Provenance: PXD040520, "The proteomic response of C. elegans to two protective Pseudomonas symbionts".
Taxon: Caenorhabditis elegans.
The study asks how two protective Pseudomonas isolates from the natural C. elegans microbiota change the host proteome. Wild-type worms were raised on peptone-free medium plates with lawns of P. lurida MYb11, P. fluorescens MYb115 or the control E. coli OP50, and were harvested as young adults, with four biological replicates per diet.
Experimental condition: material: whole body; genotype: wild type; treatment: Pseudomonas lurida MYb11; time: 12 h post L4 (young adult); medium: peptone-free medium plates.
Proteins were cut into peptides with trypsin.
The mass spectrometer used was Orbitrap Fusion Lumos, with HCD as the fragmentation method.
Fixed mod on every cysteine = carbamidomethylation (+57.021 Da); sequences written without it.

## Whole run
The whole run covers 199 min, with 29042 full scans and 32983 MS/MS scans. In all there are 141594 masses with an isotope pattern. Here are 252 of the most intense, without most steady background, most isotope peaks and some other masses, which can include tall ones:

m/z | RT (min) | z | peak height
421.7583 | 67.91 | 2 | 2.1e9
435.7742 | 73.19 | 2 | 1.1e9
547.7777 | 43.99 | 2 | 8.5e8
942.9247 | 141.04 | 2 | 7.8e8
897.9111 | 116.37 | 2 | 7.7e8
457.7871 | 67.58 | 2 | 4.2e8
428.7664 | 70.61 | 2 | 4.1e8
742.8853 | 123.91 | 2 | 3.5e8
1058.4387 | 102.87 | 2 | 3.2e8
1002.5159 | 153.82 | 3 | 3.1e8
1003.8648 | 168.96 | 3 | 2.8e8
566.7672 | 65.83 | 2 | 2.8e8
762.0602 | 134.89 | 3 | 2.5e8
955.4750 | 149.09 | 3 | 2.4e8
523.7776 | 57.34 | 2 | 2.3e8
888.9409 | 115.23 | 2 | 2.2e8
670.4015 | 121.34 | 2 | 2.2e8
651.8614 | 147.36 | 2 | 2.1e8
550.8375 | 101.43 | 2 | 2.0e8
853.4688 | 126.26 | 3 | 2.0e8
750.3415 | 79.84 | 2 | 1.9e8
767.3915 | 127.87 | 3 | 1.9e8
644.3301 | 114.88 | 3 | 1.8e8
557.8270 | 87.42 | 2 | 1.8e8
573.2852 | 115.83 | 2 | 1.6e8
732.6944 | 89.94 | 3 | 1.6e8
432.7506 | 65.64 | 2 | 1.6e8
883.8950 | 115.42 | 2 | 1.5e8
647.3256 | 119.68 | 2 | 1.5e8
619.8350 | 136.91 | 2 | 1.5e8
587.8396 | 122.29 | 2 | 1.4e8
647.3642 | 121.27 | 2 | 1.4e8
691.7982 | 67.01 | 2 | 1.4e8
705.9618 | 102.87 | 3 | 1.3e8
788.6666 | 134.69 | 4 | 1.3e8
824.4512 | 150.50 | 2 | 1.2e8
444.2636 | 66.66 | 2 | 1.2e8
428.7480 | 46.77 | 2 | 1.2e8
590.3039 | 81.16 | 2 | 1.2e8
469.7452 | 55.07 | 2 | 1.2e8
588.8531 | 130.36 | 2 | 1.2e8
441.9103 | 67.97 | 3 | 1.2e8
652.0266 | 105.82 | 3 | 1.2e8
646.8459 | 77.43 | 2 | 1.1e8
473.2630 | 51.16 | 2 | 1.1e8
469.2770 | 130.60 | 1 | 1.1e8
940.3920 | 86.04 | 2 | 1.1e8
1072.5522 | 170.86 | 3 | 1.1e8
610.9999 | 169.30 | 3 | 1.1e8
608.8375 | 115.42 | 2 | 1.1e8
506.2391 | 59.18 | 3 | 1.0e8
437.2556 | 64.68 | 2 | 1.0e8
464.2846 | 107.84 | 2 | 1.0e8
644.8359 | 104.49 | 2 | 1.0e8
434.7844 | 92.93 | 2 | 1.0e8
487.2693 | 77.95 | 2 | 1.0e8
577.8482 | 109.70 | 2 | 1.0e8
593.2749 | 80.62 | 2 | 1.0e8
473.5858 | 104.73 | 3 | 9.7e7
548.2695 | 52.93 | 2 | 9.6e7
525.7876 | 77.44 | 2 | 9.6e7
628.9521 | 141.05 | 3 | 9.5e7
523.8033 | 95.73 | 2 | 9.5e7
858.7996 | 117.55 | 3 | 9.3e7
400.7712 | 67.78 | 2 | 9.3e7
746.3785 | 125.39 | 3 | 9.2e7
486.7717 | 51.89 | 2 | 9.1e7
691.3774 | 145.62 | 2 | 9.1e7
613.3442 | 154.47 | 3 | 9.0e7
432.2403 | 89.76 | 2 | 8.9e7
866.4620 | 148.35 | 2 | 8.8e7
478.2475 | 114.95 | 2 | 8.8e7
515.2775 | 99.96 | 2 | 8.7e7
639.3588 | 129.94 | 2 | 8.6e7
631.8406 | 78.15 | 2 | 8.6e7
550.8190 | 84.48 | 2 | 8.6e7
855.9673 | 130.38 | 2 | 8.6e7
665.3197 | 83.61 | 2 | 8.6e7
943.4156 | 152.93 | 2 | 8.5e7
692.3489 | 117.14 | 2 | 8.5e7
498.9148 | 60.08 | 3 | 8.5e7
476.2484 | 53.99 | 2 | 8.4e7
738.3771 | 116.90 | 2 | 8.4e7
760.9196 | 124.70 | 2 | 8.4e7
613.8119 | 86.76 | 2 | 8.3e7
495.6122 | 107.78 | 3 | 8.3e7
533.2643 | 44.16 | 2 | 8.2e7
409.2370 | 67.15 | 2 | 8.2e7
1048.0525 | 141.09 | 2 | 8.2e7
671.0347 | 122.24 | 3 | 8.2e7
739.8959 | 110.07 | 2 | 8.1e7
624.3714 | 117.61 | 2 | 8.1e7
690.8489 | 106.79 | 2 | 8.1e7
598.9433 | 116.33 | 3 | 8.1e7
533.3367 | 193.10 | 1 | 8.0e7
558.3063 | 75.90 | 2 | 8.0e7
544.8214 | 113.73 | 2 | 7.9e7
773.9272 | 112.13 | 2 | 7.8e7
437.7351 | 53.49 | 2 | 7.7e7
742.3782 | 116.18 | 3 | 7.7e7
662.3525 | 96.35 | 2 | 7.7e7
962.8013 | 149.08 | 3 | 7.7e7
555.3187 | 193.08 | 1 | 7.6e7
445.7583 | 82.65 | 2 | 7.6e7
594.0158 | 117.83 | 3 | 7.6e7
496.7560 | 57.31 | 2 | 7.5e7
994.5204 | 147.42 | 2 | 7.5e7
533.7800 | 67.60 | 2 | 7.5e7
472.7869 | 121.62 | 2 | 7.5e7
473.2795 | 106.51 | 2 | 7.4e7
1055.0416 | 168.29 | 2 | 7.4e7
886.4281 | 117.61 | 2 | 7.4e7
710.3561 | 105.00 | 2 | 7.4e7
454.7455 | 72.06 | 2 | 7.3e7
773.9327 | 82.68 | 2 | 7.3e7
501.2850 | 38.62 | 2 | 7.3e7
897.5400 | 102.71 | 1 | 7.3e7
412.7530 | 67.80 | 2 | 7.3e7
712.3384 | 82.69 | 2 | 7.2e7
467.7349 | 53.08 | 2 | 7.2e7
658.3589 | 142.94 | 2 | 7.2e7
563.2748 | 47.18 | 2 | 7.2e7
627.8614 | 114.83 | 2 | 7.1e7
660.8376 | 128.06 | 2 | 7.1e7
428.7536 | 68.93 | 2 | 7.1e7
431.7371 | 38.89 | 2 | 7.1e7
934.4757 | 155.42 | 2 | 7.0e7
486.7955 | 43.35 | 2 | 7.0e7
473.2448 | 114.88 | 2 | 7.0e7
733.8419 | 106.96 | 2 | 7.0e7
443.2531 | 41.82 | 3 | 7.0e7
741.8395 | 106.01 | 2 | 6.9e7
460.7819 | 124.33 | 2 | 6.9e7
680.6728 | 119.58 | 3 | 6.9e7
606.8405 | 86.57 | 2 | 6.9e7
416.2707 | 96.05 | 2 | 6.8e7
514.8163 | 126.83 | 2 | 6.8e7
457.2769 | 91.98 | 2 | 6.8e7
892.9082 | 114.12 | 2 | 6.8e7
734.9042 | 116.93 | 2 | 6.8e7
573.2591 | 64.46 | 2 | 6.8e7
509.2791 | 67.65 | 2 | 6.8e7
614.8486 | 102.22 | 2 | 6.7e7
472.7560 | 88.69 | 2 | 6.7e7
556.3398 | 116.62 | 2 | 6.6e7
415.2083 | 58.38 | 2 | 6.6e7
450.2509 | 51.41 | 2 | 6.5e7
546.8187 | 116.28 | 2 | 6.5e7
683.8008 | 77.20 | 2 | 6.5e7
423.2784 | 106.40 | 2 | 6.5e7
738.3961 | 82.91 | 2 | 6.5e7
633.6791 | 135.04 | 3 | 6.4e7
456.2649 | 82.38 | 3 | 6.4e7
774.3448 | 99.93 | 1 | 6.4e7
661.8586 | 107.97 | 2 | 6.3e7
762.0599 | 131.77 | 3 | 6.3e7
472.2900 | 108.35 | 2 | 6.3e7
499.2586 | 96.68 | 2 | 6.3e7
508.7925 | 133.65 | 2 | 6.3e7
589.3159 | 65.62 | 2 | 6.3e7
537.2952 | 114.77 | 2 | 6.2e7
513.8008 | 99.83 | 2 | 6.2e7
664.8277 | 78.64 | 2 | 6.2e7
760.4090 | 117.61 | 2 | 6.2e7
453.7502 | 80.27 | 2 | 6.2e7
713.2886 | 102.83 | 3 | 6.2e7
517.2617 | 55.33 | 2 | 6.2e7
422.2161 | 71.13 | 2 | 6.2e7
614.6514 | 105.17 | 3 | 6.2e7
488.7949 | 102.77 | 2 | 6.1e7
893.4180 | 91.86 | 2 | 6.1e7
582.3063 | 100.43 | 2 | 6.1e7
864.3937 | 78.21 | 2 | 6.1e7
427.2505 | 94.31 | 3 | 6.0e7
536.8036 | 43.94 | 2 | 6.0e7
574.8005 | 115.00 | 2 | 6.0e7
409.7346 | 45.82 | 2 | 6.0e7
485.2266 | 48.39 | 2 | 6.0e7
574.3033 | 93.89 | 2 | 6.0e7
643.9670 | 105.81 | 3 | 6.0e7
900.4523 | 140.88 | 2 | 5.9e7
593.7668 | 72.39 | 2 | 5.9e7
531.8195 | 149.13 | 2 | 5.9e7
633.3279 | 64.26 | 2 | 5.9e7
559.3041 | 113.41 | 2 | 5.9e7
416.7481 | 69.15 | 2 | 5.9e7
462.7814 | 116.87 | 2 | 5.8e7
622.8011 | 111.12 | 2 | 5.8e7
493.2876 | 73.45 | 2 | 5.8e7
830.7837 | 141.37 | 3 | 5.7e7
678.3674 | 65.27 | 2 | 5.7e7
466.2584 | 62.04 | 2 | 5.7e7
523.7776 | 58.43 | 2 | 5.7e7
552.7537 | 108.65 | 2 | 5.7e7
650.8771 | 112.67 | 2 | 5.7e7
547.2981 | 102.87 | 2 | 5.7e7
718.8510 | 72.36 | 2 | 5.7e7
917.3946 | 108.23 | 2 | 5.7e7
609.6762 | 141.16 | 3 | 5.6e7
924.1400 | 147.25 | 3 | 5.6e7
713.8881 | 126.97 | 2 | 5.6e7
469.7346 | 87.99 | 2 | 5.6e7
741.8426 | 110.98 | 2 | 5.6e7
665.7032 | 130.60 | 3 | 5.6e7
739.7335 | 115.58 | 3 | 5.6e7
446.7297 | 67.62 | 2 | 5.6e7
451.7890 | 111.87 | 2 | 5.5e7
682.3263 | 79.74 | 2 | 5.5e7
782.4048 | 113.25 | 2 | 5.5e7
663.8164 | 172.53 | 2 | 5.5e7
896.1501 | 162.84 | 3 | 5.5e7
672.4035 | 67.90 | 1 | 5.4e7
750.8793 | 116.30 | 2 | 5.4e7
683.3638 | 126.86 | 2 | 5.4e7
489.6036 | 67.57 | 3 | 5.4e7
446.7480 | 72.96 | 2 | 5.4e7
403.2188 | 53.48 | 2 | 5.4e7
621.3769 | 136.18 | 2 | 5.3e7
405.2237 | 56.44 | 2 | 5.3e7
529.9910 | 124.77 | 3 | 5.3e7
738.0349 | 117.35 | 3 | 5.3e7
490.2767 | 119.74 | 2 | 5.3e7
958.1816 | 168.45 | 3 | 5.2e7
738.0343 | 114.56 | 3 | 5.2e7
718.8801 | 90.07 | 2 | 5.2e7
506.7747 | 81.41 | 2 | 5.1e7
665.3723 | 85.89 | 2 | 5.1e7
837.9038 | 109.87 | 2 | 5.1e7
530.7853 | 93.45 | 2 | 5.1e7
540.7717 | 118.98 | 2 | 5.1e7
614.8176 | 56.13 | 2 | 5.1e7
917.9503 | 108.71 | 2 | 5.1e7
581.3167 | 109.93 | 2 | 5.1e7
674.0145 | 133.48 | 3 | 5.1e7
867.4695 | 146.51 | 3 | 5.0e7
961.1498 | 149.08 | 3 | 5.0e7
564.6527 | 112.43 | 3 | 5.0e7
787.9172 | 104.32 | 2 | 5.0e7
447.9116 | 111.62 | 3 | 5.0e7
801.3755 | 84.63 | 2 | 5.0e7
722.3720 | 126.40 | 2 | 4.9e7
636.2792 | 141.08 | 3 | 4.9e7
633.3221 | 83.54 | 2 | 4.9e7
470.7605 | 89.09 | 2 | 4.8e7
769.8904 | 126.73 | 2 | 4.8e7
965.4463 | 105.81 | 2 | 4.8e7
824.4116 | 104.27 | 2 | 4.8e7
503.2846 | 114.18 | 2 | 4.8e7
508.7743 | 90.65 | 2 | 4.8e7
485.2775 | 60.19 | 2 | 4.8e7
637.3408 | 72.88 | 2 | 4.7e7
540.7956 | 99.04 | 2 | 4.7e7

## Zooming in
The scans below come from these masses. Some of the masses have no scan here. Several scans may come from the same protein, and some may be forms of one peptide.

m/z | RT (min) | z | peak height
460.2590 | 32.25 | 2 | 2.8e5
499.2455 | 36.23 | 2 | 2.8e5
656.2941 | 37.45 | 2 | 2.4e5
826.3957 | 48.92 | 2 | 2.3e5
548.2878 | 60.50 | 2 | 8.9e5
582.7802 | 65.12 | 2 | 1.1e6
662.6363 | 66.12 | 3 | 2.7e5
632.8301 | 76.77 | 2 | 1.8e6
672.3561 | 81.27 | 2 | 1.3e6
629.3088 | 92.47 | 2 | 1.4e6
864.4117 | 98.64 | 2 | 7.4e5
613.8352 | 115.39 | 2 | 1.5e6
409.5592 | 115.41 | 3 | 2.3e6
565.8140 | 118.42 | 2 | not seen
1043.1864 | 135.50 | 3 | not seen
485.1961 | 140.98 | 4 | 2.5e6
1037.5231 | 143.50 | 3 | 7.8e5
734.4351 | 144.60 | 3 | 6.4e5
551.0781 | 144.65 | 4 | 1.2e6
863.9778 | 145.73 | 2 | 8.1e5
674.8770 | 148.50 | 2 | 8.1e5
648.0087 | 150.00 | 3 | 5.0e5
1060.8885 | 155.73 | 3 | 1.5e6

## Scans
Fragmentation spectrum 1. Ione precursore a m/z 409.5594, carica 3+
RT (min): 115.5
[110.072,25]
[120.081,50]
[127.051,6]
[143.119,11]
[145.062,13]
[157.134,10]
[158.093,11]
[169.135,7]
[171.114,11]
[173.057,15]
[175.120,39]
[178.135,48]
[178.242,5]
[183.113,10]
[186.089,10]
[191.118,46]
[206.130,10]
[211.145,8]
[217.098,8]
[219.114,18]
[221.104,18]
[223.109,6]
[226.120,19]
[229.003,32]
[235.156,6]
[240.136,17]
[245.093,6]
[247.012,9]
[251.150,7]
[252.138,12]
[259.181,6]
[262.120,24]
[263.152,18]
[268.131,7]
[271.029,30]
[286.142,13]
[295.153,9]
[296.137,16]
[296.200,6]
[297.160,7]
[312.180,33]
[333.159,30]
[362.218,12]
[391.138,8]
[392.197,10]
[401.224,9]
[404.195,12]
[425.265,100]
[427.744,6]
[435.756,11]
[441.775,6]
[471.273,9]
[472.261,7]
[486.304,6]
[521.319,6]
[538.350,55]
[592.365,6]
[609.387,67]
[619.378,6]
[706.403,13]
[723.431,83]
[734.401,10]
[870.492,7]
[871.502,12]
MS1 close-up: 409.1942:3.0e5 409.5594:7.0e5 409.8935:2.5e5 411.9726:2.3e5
Ions assigned: 175.120 [y1]; 312.180 [y2]; 425.265 [y3]; 538.350 [y4]; 609.387 [y5]; 723.431 [y6]; 362.218 [y6^2]; 435.756 [y7^2]; 471.273 [y8^2]; 173.057 [b2]; 286.142 [b3]; 158.093 [y1-NH3]; 295.153 [y2-NH3]; 521.319 [y4-NH3]; 592.365 [y5-NH3]; 706.403 [y6-NH3]; 268.131 [b3-H2O]; 145.062 [a2]; 143.119 [internal GL-CO]; 171.114 [internal GL]; 186.089 [internal NA]; 191.118 [internal AF-CO]; 219.114 [internal AF]; 251.150 [internal LH]; 262.120 [internal FN]; 333.159 [internal AFN]; 404.195 [internal AFNA]; 110.072 [immonium H]; 120.081 [immonium F]
Ranked matches:
#1 DGLAFNAILHR (90%)
#2 DGLAFNAIIHR (10%)
Protein: VAB-10A protein (G5EEC3)

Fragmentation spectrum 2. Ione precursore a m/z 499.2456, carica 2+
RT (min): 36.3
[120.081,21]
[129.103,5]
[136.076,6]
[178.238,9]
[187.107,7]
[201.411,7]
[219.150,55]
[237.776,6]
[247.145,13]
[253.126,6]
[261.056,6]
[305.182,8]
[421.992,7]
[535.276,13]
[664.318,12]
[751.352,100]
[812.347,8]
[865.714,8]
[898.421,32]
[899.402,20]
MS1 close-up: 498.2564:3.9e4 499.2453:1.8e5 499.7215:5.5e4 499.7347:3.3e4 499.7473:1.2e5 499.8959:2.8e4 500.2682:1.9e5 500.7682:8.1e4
Ions assigned: 305.182 [y3]; 535.276 [y5]; 664.318 [y6]; 751.352 [y7]; 898.421 [y8]; 247.145 [b2]; 129.103 [y1-H2O]; 219.150 [a2]; 120.081 [immonium F]
Ranked matches:
#1 VFSETESAK (99%)
Protein: Small-subunit processome Utp12 domain-containing protein (CELE_F13H8.2, Q19433)

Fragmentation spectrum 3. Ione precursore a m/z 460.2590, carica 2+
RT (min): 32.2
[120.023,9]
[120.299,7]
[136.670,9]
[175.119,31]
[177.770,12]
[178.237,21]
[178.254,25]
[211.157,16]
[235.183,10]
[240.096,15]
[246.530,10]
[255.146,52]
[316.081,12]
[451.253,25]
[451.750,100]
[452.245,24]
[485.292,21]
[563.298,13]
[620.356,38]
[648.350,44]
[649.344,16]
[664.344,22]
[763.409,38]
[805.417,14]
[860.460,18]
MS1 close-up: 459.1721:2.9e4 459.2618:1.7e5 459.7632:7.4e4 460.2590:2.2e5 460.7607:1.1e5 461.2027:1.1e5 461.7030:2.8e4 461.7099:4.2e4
Ions assigned: 175.119 [y1]; 563.298 [y5]; 664.344 [y6]; 763.409 [y7]; 485.292 [b5]; 648.350 [b6]; 255.146 [y2-NH3]; 620.356 [a6]; 451.253 [prec-H2O^2]; 451.750 [prec-NH3^2]
Ranked matches:
#1 RVTAGYPR (99%)
Protein: VAB-10A protein (G5EEC3)

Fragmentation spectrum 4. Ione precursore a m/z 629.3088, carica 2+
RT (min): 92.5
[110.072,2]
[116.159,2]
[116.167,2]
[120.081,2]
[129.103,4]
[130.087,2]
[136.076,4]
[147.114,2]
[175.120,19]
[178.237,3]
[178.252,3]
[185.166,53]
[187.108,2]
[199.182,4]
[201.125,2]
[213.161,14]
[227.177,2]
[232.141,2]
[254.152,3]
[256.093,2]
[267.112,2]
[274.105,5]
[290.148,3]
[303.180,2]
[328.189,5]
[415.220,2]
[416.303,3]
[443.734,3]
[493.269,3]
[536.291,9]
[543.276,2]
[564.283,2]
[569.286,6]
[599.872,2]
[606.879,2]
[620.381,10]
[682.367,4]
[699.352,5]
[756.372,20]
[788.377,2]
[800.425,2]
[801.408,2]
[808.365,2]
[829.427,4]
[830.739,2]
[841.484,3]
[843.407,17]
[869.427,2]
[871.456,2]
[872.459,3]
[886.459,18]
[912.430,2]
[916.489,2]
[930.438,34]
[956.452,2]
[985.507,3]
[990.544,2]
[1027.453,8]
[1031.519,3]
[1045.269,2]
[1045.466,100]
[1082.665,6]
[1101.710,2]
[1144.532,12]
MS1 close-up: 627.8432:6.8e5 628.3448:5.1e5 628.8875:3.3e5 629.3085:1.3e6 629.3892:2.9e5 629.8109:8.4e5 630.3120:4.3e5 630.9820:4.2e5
Ions assigned: 175.120 [y1]; 290.148 [y2]; 536.291 [y4]; 699.352 [y5]; 756.372 [y6]; 843.407 [y7]; 930.438 [y8]; 1045.466 [y9]; 1144.532 [y10]; 213.161 [b2]; 328.189 [b3]; 415.220 [b4]; 912.430 [y8-H2O]; 1027.453 [y9-H2O]; 185.166 [a2]; 120.081 [immonium F]; 136.076 [immonium Y]
Ranked matches:
#1 LVDSSGYFVDR (99%)
Protein: VAB-10A protein (G5EEC3)

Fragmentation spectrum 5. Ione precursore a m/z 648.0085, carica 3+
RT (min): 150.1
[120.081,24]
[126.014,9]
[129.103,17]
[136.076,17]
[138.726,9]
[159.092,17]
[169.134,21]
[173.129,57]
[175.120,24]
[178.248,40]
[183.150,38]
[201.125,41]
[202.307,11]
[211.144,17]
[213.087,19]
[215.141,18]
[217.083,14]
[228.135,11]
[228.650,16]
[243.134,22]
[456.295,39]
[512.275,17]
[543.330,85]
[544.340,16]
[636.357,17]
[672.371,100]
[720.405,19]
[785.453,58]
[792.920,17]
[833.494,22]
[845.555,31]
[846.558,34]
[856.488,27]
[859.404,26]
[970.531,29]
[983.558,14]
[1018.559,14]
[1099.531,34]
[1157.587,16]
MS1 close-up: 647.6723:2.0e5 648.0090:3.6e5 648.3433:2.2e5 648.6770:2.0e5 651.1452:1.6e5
Ions assigned: 175.120 [y1]; 456.295 [y4]; 228.650 [y4^2]; 543.330 [y5]; 672.371 [y6]; 785.453 [y7]; 856.488 [y8]; 970.531 [y9]; 201.125 [b2]; 859.404 [b8]; 1157.587 [b11]; 512.275 [b5-H2O]; 173.129 [a2]; 183.150 [internal PI-CO]; 211.144 [internal PI]; 215.141 [internal EI-CO]; 217.083 [internal SE]; 228.135 [internal LN]; 243.134 [internal EI]
Ranked matches:
#1 TVSEIVDDLNALESPIAR (99%)
Protein: VAB-10A protein (G5EEC3)

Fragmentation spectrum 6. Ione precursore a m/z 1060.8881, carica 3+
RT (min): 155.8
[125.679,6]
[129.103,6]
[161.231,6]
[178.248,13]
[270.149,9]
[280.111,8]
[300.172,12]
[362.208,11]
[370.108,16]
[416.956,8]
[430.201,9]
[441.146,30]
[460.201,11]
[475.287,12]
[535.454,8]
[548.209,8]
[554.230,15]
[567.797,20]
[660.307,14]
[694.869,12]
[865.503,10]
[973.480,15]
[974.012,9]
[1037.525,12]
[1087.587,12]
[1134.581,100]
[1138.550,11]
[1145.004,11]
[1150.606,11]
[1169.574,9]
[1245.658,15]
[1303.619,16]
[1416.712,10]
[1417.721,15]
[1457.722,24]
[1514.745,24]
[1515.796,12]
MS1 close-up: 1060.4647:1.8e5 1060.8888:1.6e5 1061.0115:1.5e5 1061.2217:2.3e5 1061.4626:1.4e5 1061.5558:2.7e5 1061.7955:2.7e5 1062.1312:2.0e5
Ions assigned: 362.208 [y4]; 475.287 [y5]; 1037.525 [y10]; 1134.581 [y11]; 567.797 [y11^2]; 1303.619 [b12]; 1416.712 [b13]; 1515.796 [b14]; 974.012 [b18^2]; 129.103 [y1-H2O]; 270.149 [b3-H2O]; 1417.721 [b13+i]
Ranked matches:
#1 SSLTLTDNDIKDIVAVNFVPGDNYILTGGK isolated at M+1 (90%)
Protein: Small-subunit processome Utp12 domain-containing protein (CELE_F13H8.2, Q19433)

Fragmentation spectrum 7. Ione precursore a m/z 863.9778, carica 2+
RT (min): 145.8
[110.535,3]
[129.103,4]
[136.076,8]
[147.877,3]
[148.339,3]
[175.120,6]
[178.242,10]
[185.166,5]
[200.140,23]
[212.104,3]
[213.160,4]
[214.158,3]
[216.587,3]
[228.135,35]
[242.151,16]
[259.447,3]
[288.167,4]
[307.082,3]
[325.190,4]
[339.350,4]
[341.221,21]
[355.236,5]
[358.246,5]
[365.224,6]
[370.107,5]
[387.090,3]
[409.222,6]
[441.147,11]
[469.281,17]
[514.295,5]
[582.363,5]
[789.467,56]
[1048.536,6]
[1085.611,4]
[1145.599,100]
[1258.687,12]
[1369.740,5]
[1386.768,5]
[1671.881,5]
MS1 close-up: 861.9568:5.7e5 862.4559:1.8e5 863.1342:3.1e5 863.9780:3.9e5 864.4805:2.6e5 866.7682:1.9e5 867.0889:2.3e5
Ions assigned: 175.120 [y1]; 409.222 [y3]; 789.467 [y7]; 1145.599 [y11]; 1258.687 [y12]; 228.135 [b2]; 341.221 [b3]; 469.281 [b4]; 582.363 [b5]; 200.140 [a2]; 214.158 [internal IQ-CO]; 242.151 [internal IQ]; 355.236 [internal IIQ]
Ranked matches:
#1 NIIQIPSGN(deam)GPIISFR (98%)
Protein: VAB-10A protein (G5EEC3)

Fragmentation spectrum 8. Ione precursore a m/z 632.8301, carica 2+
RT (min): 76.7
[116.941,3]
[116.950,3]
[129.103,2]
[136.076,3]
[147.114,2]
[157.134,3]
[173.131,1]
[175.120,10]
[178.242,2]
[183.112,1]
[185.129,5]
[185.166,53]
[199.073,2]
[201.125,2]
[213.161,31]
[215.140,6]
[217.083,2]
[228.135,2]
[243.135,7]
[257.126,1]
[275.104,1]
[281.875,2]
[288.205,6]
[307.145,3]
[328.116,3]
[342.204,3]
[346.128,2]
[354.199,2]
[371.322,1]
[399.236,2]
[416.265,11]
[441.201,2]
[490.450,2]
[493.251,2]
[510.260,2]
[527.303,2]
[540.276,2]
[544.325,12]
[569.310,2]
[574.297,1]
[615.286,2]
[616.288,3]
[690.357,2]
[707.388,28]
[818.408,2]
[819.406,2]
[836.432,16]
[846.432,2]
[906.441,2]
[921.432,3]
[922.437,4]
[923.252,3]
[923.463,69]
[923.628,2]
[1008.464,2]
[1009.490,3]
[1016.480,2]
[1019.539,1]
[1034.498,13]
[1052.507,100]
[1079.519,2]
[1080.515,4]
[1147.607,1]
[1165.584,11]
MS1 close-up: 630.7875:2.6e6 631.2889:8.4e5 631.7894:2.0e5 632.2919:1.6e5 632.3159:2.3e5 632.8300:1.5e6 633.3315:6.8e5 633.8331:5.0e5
Ions assigned: 175.120 [y1]; 288.205 [y2]; 416.265 [y3]; 544.325 [y4]; 707.388 [y5]; 354.199 [y5^2]; 836.432 [y6]; 923.463 [y7]; 1052.507 [y8]; 1165.584 [y9]; 213.161 [b2]; 342.204 [b3]; 399.236 [y3-NH3]; 690.357 [y5-NH3]; 819.406 [y6-NH3]; 906.441 [y7-NH3]; 1034.498 [y8-H2O]; 574.297 [y9-H2O^2]; 185.166 [a2]; 199.073 [internal ES-H2O]; 215.140 [internal LE-CO]; 217.083 [internal ES]; 243.135 [internal LE]; 257.126 [internal QQ]; 328.116 [internal ESE-H2O]; 346.128 [internal ESE]; 136.076 [immonium Y]
Ranked matches:
#1 VLESEYQQLR (99%)
Protein: VAB-10A protein (G5EEC3)

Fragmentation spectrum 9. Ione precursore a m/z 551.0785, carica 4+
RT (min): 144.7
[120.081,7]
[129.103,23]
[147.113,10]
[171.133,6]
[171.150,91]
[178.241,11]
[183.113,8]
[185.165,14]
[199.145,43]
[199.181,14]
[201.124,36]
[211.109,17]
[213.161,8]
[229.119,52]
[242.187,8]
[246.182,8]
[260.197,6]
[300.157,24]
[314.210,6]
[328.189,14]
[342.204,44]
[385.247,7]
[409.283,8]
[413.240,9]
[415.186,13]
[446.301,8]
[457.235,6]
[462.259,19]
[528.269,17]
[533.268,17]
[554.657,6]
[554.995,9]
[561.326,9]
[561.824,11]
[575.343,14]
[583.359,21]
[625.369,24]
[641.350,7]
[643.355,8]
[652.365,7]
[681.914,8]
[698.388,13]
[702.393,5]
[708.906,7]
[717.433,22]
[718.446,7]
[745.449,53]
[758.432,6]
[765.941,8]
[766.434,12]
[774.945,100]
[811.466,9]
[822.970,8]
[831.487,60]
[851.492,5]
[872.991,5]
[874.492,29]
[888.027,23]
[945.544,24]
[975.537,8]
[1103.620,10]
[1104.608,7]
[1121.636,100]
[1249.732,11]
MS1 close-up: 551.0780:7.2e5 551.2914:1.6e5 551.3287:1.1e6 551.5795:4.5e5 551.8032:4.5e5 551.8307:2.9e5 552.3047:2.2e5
Ions assigned: 147.113 [y1]; 246.182 [y2]; 446.301 [y4]; 583.359 [y5]; 698.388 [y6]; 811.466 [y7]; 342.204 [y9^3]; 1121.636 [y10]; 561.326 [y10^2]; 1249.732 [y11]; 625.369 [y11^2]; 681.914 [y12^2]; 717.433 [y13^2]; 774.945 [y14^2]; 831.487 [y15^2]; 554.657 [y15^3]; 888.027 [y16^2]; 945.544 [y17^2]; 199.145 [b2]; 129.103 [y1-H2O]; 1103.620 [y10-H2O]; 1104.608 [y10-NH3]; 765.941 [y14-H2O^2]; 766.434 [y14-NH3^2]; 822.970 [y15-NH3^2]; 171.150 [a2]; 183.113 [internal SL-H2O]; 185.165 [internal VL-CO]; 201.124 [internal SL]; 213.161 [internal VL]; 229.119 [internal LD]; 242.187 [internal IK]; 300.157 [internal IDA]; 328.189 [internal VLD]; 413.240 [internal LIDA]; 457.235 [internal DLID]; 554.995 [y15^3+i]; 561.824 [y10^2+i]
Ranked matches:
#1 VVLDLIDAIKPNVIDHSLVK (99%)
Protein: Calponin-homology (CH) domain-containing protein (plst-1, U4PBU8)

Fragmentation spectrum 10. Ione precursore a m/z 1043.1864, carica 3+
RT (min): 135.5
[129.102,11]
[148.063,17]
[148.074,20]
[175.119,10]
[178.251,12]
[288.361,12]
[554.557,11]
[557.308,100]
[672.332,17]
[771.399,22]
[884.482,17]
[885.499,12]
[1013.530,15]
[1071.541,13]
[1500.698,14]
Ions assigned: 175.119 [y1]; 557.308 [y5]; 672.332 [y6]; 771.399 [y7]; 884.482 [y8]; 1013.530 [y9]; 1500.698 [y13]; 1071.541 [b9]
Ranked matches:
#1 IQKPTM(ox)NIEPVVTSAGDEWEIVDPIGDR isolated at M+2 (80%)
#2 IQKP(ox)TMNIEPVVTSAGDEWEIVDPIGDR isolated at M+2 (5%)
Protein: VAB-10A protein (G5EEC3)

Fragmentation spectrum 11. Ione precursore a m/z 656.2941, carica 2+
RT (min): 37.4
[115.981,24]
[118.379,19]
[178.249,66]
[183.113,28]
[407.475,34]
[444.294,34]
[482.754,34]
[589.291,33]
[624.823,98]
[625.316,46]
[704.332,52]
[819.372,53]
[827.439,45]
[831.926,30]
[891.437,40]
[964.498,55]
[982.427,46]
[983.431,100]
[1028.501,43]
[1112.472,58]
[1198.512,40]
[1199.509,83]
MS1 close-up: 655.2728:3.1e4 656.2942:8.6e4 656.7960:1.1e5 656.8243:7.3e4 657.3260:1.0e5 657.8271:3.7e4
Ions assigned: 704.332 [y6]; 819.372 [y7]; 982.427 [y8]; 1198.512 [y10]; 183.113 [b2-H2O]
Ranked matches:
#1 ISEYDDSQAQR (90%)
Protein: VAB-10A protein (G5EEC3)

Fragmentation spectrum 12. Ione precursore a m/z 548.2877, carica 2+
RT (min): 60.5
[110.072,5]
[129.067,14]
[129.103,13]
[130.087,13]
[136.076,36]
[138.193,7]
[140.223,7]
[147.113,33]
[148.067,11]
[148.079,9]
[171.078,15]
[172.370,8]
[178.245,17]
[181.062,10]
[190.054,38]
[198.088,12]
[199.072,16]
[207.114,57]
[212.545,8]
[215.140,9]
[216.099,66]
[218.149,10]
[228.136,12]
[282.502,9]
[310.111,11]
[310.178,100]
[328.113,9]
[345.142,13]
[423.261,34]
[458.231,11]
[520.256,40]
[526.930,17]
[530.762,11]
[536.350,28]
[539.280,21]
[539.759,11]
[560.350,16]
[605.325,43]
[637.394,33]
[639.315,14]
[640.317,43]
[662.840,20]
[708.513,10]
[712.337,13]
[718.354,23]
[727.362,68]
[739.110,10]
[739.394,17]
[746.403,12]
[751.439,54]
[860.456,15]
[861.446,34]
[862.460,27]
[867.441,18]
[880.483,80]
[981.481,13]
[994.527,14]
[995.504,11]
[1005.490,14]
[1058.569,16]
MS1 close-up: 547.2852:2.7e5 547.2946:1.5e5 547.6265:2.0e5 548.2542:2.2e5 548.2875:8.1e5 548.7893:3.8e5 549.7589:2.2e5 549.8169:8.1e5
Ions assigned: 147.113 [y1]; 310.178 [y2]; 423.261 [y3]; 536.350 [y4]; 637.394 [y5]; 751.439 [y6]; 880.483 [y7]; 994.527 [y8]; 216.099 [b2]; 345.142 [b3]; 129.103 [y1-H2O]; 130.087 [y1-NH3]; 198.088 [b2-H2O]; 199.072 [b2-NH3]; 328.113 [b3-NH3]; 539.280 [prec-H2O^2]; 215.140 [internal TL]; 136.076 [immonium Y]
Ranked matches:
#1 TNENTLIYK (99%)
Protein: Small-subunit processome Utp12 domain-containing protein (CELE_F13H8.2, Q19433)

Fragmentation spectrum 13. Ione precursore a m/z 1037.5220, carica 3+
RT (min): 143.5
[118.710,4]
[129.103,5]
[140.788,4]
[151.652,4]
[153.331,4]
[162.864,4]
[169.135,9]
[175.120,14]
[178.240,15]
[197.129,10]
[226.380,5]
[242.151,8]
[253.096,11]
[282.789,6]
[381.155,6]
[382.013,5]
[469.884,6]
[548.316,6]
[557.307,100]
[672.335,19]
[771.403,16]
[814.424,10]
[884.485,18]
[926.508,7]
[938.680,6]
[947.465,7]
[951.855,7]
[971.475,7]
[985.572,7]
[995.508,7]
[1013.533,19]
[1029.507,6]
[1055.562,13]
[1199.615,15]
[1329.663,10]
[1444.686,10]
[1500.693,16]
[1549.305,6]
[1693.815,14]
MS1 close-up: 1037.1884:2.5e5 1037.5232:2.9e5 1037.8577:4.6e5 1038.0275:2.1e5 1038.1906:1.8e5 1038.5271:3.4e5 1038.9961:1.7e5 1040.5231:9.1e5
Ions assigned: 175.120 [y1]; 557.307 [y5]; 672.335 [y6]; 771.403 [y7]; 884.485 [y8]; 1013.533 [y9]; 1199.615 [y10]; 1500.693 [y13]; 242.151 [b2]; 926.508 [b8]; 1055.562 [b9]; 995.508 [y9-H2O]; 947.465 [b18-NH3^2]; 169.135 [internal PV-CO]; 197.129 [internal PV]
Ranked matches:
#1 IQKPTMNIEPVVTSAGDEWEIVDPIGDR isolated at M+1 (90%)
Protein: VAB-10A protein (G5EEC3)

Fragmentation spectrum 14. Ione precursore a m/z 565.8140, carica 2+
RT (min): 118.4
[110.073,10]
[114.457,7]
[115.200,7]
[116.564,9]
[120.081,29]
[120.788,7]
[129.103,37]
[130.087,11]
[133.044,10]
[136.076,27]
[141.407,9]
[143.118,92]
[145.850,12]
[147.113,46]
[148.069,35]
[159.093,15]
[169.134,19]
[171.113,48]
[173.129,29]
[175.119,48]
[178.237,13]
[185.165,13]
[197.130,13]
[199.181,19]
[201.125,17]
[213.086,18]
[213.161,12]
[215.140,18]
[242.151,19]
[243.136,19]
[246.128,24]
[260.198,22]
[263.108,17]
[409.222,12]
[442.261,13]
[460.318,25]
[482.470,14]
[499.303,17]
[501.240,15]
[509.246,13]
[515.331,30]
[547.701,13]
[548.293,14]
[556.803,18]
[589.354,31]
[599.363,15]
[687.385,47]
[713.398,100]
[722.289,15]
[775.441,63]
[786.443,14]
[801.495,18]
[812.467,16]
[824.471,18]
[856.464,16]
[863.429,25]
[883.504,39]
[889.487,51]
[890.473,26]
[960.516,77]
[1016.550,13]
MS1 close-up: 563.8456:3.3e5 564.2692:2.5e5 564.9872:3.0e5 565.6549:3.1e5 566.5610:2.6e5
Ions assigned: 147.113 [y1]; 260.198 [y2]; 460.318 [y4]; 589.354 [y5]; 775.441 [y6]; 889.487 [y7]; 960.516 [y8]; 171.113 [b2]; 242.151 [b3]; 129.103 [y1-H2O]; 130.087 [y1-NH3]; 143.118 [a2]; 556.803 [prec-H2O^2]; 159.093 [immonium W]
Ranked matches:
#1 GIANWETVLK (99%)
Protein: VAB-10A protein (G5EEC3)

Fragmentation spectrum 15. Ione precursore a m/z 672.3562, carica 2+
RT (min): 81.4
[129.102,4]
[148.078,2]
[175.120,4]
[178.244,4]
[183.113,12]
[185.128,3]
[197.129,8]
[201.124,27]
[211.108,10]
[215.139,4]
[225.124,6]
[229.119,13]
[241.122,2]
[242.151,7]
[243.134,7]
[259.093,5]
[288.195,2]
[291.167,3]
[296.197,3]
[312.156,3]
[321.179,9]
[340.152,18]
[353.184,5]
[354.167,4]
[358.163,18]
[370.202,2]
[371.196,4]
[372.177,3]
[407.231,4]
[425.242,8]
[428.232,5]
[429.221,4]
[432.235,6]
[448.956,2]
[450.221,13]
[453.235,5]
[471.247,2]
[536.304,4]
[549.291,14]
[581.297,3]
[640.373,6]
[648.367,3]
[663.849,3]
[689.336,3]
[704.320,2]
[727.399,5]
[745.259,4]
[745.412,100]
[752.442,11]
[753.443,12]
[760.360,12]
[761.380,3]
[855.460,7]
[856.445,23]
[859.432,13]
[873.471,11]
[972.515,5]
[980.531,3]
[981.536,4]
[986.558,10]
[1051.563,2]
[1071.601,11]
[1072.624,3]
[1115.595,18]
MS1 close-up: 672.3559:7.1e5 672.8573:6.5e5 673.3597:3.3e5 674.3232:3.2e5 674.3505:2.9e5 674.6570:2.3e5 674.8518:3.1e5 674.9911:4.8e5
Ions assigned: 321.179 [y3]; 450.221 [y4]; 549.291 [y5]; 648.367 [y6]; 745.412 [y7]; 873.471 [y8]; 986.558 [y9]; 1115.595 [y10]; 229.119 [b2]; 358.163 [b3]; 471.247 [b4]; 129.102 [y1-H2O]; 727.399 [y7-H2O]; 855.460 [y8-H2O]; 856.445 [y8-NH3]; 428.232 [y8-H2O^2]; 211.108 [b2-H2O]; 340.152 [b3-H2O]; 453.235 [b4-H2O]; 581.297 [b5-H2O]; 201.124 [a2]; 663.849 [prec-NH3^2]; 197.129 [internal PV]; 215.139 [internal EL-CO]; 225.124 [internal EL-H2O]; 242.151 [internal LQ]; 243.134 [internal EL]; 296.197 [internal PVV]; 353.184 [internal ELQ-H2O]; 371.196 [internal ELQ]; 425.242 [internal PVVE]
Ranked matches:
#1 EVELQPVVESSK (99%)
Protein: UDP-galactose transporter (nstp-5, O02345)

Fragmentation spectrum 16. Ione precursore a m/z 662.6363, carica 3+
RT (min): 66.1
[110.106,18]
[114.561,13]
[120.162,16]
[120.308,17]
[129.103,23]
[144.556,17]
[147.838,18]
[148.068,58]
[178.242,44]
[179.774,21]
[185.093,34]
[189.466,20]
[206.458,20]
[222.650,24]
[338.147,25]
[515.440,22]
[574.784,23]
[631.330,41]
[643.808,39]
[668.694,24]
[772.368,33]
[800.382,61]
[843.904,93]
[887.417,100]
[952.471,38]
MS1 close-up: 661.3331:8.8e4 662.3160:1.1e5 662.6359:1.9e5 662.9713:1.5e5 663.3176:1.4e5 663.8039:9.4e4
Ions assigned: 643.808 [y10^2]; 800.382 [y13^2]; 843.904 [y14^2]; 887.417 [y15^2]; 185.093 [a2]
Ranked matches:
#1 DPSSGQQYSYQEAVDRR (90%)
Protein: VAB-10A protein (G5EEC3)

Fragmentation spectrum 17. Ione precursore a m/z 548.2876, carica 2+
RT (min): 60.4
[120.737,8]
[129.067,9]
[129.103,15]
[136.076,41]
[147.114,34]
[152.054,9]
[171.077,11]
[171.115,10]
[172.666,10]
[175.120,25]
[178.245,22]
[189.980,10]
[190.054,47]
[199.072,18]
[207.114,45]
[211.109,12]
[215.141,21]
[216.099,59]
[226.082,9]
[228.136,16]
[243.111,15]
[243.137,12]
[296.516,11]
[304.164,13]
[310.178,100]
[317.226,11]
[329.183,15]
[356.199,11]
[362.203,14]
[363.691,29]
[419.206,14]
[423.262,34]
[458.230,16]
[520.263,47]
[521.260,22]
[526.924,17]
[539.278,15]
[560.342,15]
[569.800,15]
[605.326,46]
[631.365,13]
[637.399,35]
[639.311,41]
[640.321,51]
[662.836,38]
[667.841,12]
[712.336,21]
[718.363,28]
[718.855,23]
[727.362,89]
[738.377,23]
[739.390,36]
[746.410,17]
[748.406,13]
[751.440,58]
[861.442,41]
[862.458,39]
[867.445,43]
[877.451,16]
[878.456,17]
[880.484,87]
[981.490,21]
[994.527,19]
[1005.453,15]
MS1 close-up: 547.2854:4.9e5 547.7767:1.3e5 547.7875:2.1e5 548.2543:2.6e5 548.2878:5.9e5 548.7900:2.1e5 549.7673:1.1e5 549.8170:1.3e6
The same precursor as scan 12 and at about the same time. Recurring here: that scan's b2, y1, y2, y3, y5, y6, y7 and y8.
Ions assigned: 147.114 [y1]; 310.178 [y2]; 423.262 [y3]; 637.399 [y5]; 751.440 [y6]; 880.484 [y7]; 994.527 [y8]; 216.099 [b2]; 129.103 [y1-H2O]; 199.072 [b2-NH3]; 329.183 [internal NTL]; 458.230 [internal ENTL]; 136.076 [immonium Y]
Ranked matches:
#1 TNENTLIYK (99%)
Protein: Small-subunit processome Utp12 domain-containing protein (CELE_F13H8.2, Q19433)

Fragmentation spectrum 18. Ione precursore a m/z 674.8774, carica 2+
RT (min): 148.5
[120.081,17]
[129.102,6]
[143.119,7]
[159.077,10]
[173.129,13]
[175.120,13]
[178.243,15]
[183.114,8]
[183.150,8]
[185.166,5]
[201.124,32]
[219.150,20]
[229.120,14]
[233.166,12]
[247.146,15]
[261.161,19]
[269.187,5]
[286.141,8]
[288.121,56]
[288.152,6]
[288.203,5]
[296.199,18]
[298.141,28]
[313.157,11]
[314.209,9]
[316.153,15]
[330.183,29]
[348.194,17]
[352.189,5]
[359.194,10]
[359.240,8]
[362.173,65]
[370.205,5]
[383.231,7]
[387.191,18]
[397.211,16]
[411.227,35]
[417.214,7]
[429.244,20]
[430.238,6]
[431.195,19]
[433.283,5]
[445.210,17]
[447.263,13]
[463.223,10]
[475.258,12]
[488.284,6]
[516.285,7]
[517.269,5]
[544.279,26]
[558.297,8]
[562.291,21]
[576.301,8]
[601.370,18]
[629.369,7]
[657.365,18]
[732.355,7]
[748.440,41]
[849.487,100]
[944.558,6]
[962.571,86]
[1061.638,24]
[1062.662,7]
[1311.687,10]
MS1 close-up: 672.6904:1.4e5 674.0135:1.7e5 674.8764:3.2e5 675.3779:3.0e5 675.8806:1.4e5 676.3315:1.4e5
Ions assigned: 175.120 [y1]; 288.203 [y2]; 359.240 [y3]; 488.284 [y4]; 601.370 [y5]; 748.440 [y6]; 849.487 [y7]; 962.571 [y8]; 1061.638 [y9]; 159.077 [b2]; 288.121 [b3]; 387.191 [b4]; 944.558 [y8-H2O]; 359.194 [a4]; 286.141 [internal GEV]; 296.199 [internal VLT-H2O]; 314.209 [internal VLT]; 120.081 [immonium F]
Ranked matches:
#1 TGEVLTFIEAIR (99%)
Protein: VAB-10A protein (G5EEC3)

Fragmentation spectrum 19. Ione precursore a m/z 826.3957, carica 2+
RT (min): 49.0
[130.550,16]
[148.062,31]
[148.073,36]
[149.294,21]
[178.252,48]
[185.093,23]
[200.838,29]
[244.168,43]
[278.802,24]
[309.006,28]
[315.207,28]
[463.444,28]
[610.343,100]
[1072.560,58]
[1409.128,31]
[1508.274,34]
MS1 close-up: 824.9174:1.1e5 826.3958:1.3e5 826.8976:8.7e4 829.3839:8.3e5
Ions assigned: 244.168 [y2]; 315.207 [y3]; 1072.560 [y10]; 185.093 [b2-H2O]
Ranked matches:
#1 TTETM(ox)TETGQQLAPK (60%)
#2 anything else (40%)
Protein: VAB-10A protein (G5EEC3), if the peptide is right

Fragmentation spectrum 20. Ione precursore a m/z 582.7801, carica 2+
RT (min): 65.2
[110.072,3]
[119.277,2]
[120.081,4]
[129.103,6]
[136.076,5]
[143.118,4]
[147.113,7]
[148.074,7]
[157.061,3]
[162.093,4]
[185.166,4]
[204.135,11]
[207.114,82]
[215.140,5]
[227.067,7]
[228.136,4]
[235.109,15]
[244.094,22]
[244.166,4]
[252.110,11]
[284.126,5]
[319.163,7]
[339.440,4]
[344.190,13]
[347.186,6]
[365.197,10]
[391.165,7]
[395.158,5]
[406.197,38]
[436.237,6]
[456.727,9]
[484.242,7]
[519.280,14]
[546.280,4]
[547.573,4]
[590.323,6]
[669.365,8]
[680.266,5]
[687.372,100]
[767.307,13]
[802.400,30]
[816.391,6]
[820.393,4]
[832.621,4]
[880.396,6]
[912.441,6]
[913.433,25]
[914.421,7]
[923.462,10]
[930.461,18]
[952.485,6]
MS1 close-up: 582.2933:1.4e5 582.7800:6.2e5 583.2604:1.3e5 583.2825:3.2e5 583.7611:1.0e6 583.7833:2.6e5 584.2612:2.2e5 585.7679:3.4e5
Ions assigned: 147.113 [y1]; 204.135 [y2]; 319.163 [y3]; 406.197 [y4]; 519.280 [y5]; 590.323 [y6]; 687.372 [y7]; 344.190 [y7^2]; 802.400 [y8]; 930.461 [y9]; 235.109 [b2]; 129.103 [y1-H2O]; 669.365 [y7-H2O]; 912.441 [y9-H2O]; 913.433 [y9-NH3]; 456.727 [y9-H2O^2]; 207.114 [a2]; 244.094 [internal QD]; 284.126 [internal DPA]; 391.165 [internal FQD]; 484.242 [internal PAISD]; 120.081 [immonium F]
Ranked matches:
#1 SFQDPAISDGK (99%)
Protein: Calponin-homology (CH) domain-containing protein (plst-1, U4PBU8)

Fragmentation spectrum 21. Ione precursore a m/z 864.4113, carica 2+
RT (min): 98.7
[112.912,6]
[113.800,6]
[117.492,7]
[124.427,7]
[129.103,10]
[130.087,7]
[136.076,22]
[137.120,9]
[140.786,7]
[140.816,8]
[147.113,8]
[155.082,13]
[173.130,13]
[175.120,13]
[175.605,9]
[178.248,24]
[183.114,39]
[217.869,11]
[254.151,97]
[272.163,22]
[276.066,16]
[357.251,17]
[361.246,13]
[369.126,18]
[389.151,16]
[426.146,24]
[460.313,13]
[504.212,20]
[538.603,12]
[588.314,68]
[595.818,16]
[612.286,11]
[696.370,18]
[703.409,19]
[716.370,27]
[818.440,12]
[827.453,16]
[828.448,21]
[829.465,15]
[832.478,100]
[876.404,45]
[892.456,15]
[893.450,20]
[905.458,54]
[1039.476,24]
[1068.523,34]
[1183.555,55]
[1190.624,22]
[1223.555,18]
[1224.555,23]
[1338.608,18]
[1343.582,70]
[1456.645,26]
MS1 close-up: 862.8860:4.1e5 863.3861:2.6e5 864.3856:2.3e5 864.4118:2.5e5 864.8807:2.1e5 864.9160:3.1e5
Ions assigned: 147.113 [y1]; 361.246 [y3]; 460.313 [y4]; 703.409 [y6]; 905.458 [y8]; 1068.523 [y9]; 1183.555 [y10]; 1343.582 [y11]; 272.163 [b3]; 129.103 [y1-H2O]; 130.087 [y1-NH3]; 183.114 [b2-H2O]; 254.151 [b3-H2O]; 173.130 [a2]; 276.066 [internal CD]; 389.151 [internal LCD]; 136.076 [immonium Y]
Ranked matches:
#1 VTALCDYSDENVTIK (99%)
Protein: VAB-10A protein (G5EEC3)

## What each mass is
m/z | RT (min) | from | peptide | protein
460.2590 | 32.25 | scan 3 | RVTAGYPR | VAB-10A protein (G5EEC3)
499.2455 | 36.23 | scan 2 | VFSETESAK | Small-subunit processome Utp12 domain-containing protein (Q19433)
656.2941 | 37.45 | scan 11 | ISEYDDSQAQR | VAB-10A protein (G5EEC3)
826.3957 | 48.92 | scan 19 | TTETM(ox)TETGQQLAPK (uncertain) | VAB-10A protein (G5EEC3), if the peptide is right
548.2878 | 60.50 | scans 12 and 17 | TNENTLIYK | Small-subunit processome Utp12 domain-containing protein (Q19433)
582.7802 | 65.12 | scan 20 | SFQDPAISDGK | plst-1
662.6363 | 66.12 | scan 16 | DPSSGQQYSYQEAVDRR | VAB-10A protein (G5EEC3)
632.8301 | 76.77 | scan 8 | VLESEYQQLR | VAB-10A protein (G5EEC3)
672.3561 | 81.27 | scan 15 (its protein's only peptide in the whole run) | EVELQPVVESSK | nstp-5 (rests on one peptide)
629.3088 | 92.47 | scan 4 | LVDSSGYFVDR | VAB-10A protein (G5EEC3)
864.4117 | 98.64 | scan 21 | VTALCDYSDENVTIK | VAB-10A protein (G5EEC3)
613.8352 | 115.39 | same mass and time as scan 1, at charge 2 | DGLAFNAILHR | VAB-10A protein (G5EEC3)
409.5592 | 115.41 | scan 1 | DGLAFNAILHR | VAB-10A protein (G5EEC3)
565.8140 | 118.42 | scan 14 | GIANWETVLK | VAB-10A protein (G5EEC3)
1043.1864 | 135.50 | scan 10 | IQKPTM(ox)NIEPVVTSAGDEWEIVDPIGDR isolated at M+2 (site uncertain) | VAB-10A protein (G5EEC3)
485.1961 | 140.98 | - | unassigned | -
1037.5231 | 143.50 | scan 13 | IQKPTMNIEPVVTSAGDEWEIVDPIGDR isolated at M+1 | VAB-10A protein (G5EEC3)
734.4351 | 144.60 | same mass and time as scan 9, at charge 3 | VVLDLIDAIKPNVIDHSLVK | plst-1
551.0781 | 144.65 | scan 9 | VVLDLIDAIKPNVIDHSLVK | plst-1
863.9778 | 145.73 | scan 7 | NIIQIPSGN(deam)GPIISFR | VAB-10A protein (G5EEC3)
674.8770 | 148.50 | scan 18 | TGEVLTFIEAIR | VAB-10A protein (G5EEC3)
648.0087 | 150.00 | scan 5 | TVSEIVDDLNALESPIAR | VAB-10A protein (G5EEC3)
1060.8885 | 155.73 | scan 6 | SSLTLTDNDIKDIVAVNFVPGDNYILTGGK isolated at M+1 | Small-subunit processome Utp12 domain-containing protein (Q19433)

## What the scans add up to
- Scans 1, 3, 4, 5, 7, 8, 10, 11, 13, 14, 16, 18 and 21: 12 peptides of VAB-10A protein (G5EEC3). These scans cover residues 191-198, 210-220, 452-469, 611-620, 822-836, 1486-1513, 1547-1558, 1647-1656, 1829-1839, 2300-2315, 2599-2615 and 3206-3216 of its 3436 residues. Scan 19 may belong here too.
- Scans 2, 6, 12 and 17: 3 peptides of Small-subunit processome Utp12 domain-containing protein (CELE_F13H8.2, Q19433). These scans cover residues 299-307, 363-371 and 442-471 of its 929 residues.
- Scans 9 and 20: 2 peptides of Calponin-homology (CH) domain-containing protein (plst-1, U4PBU8). These scans cover residues 264-294 of its 367 residues.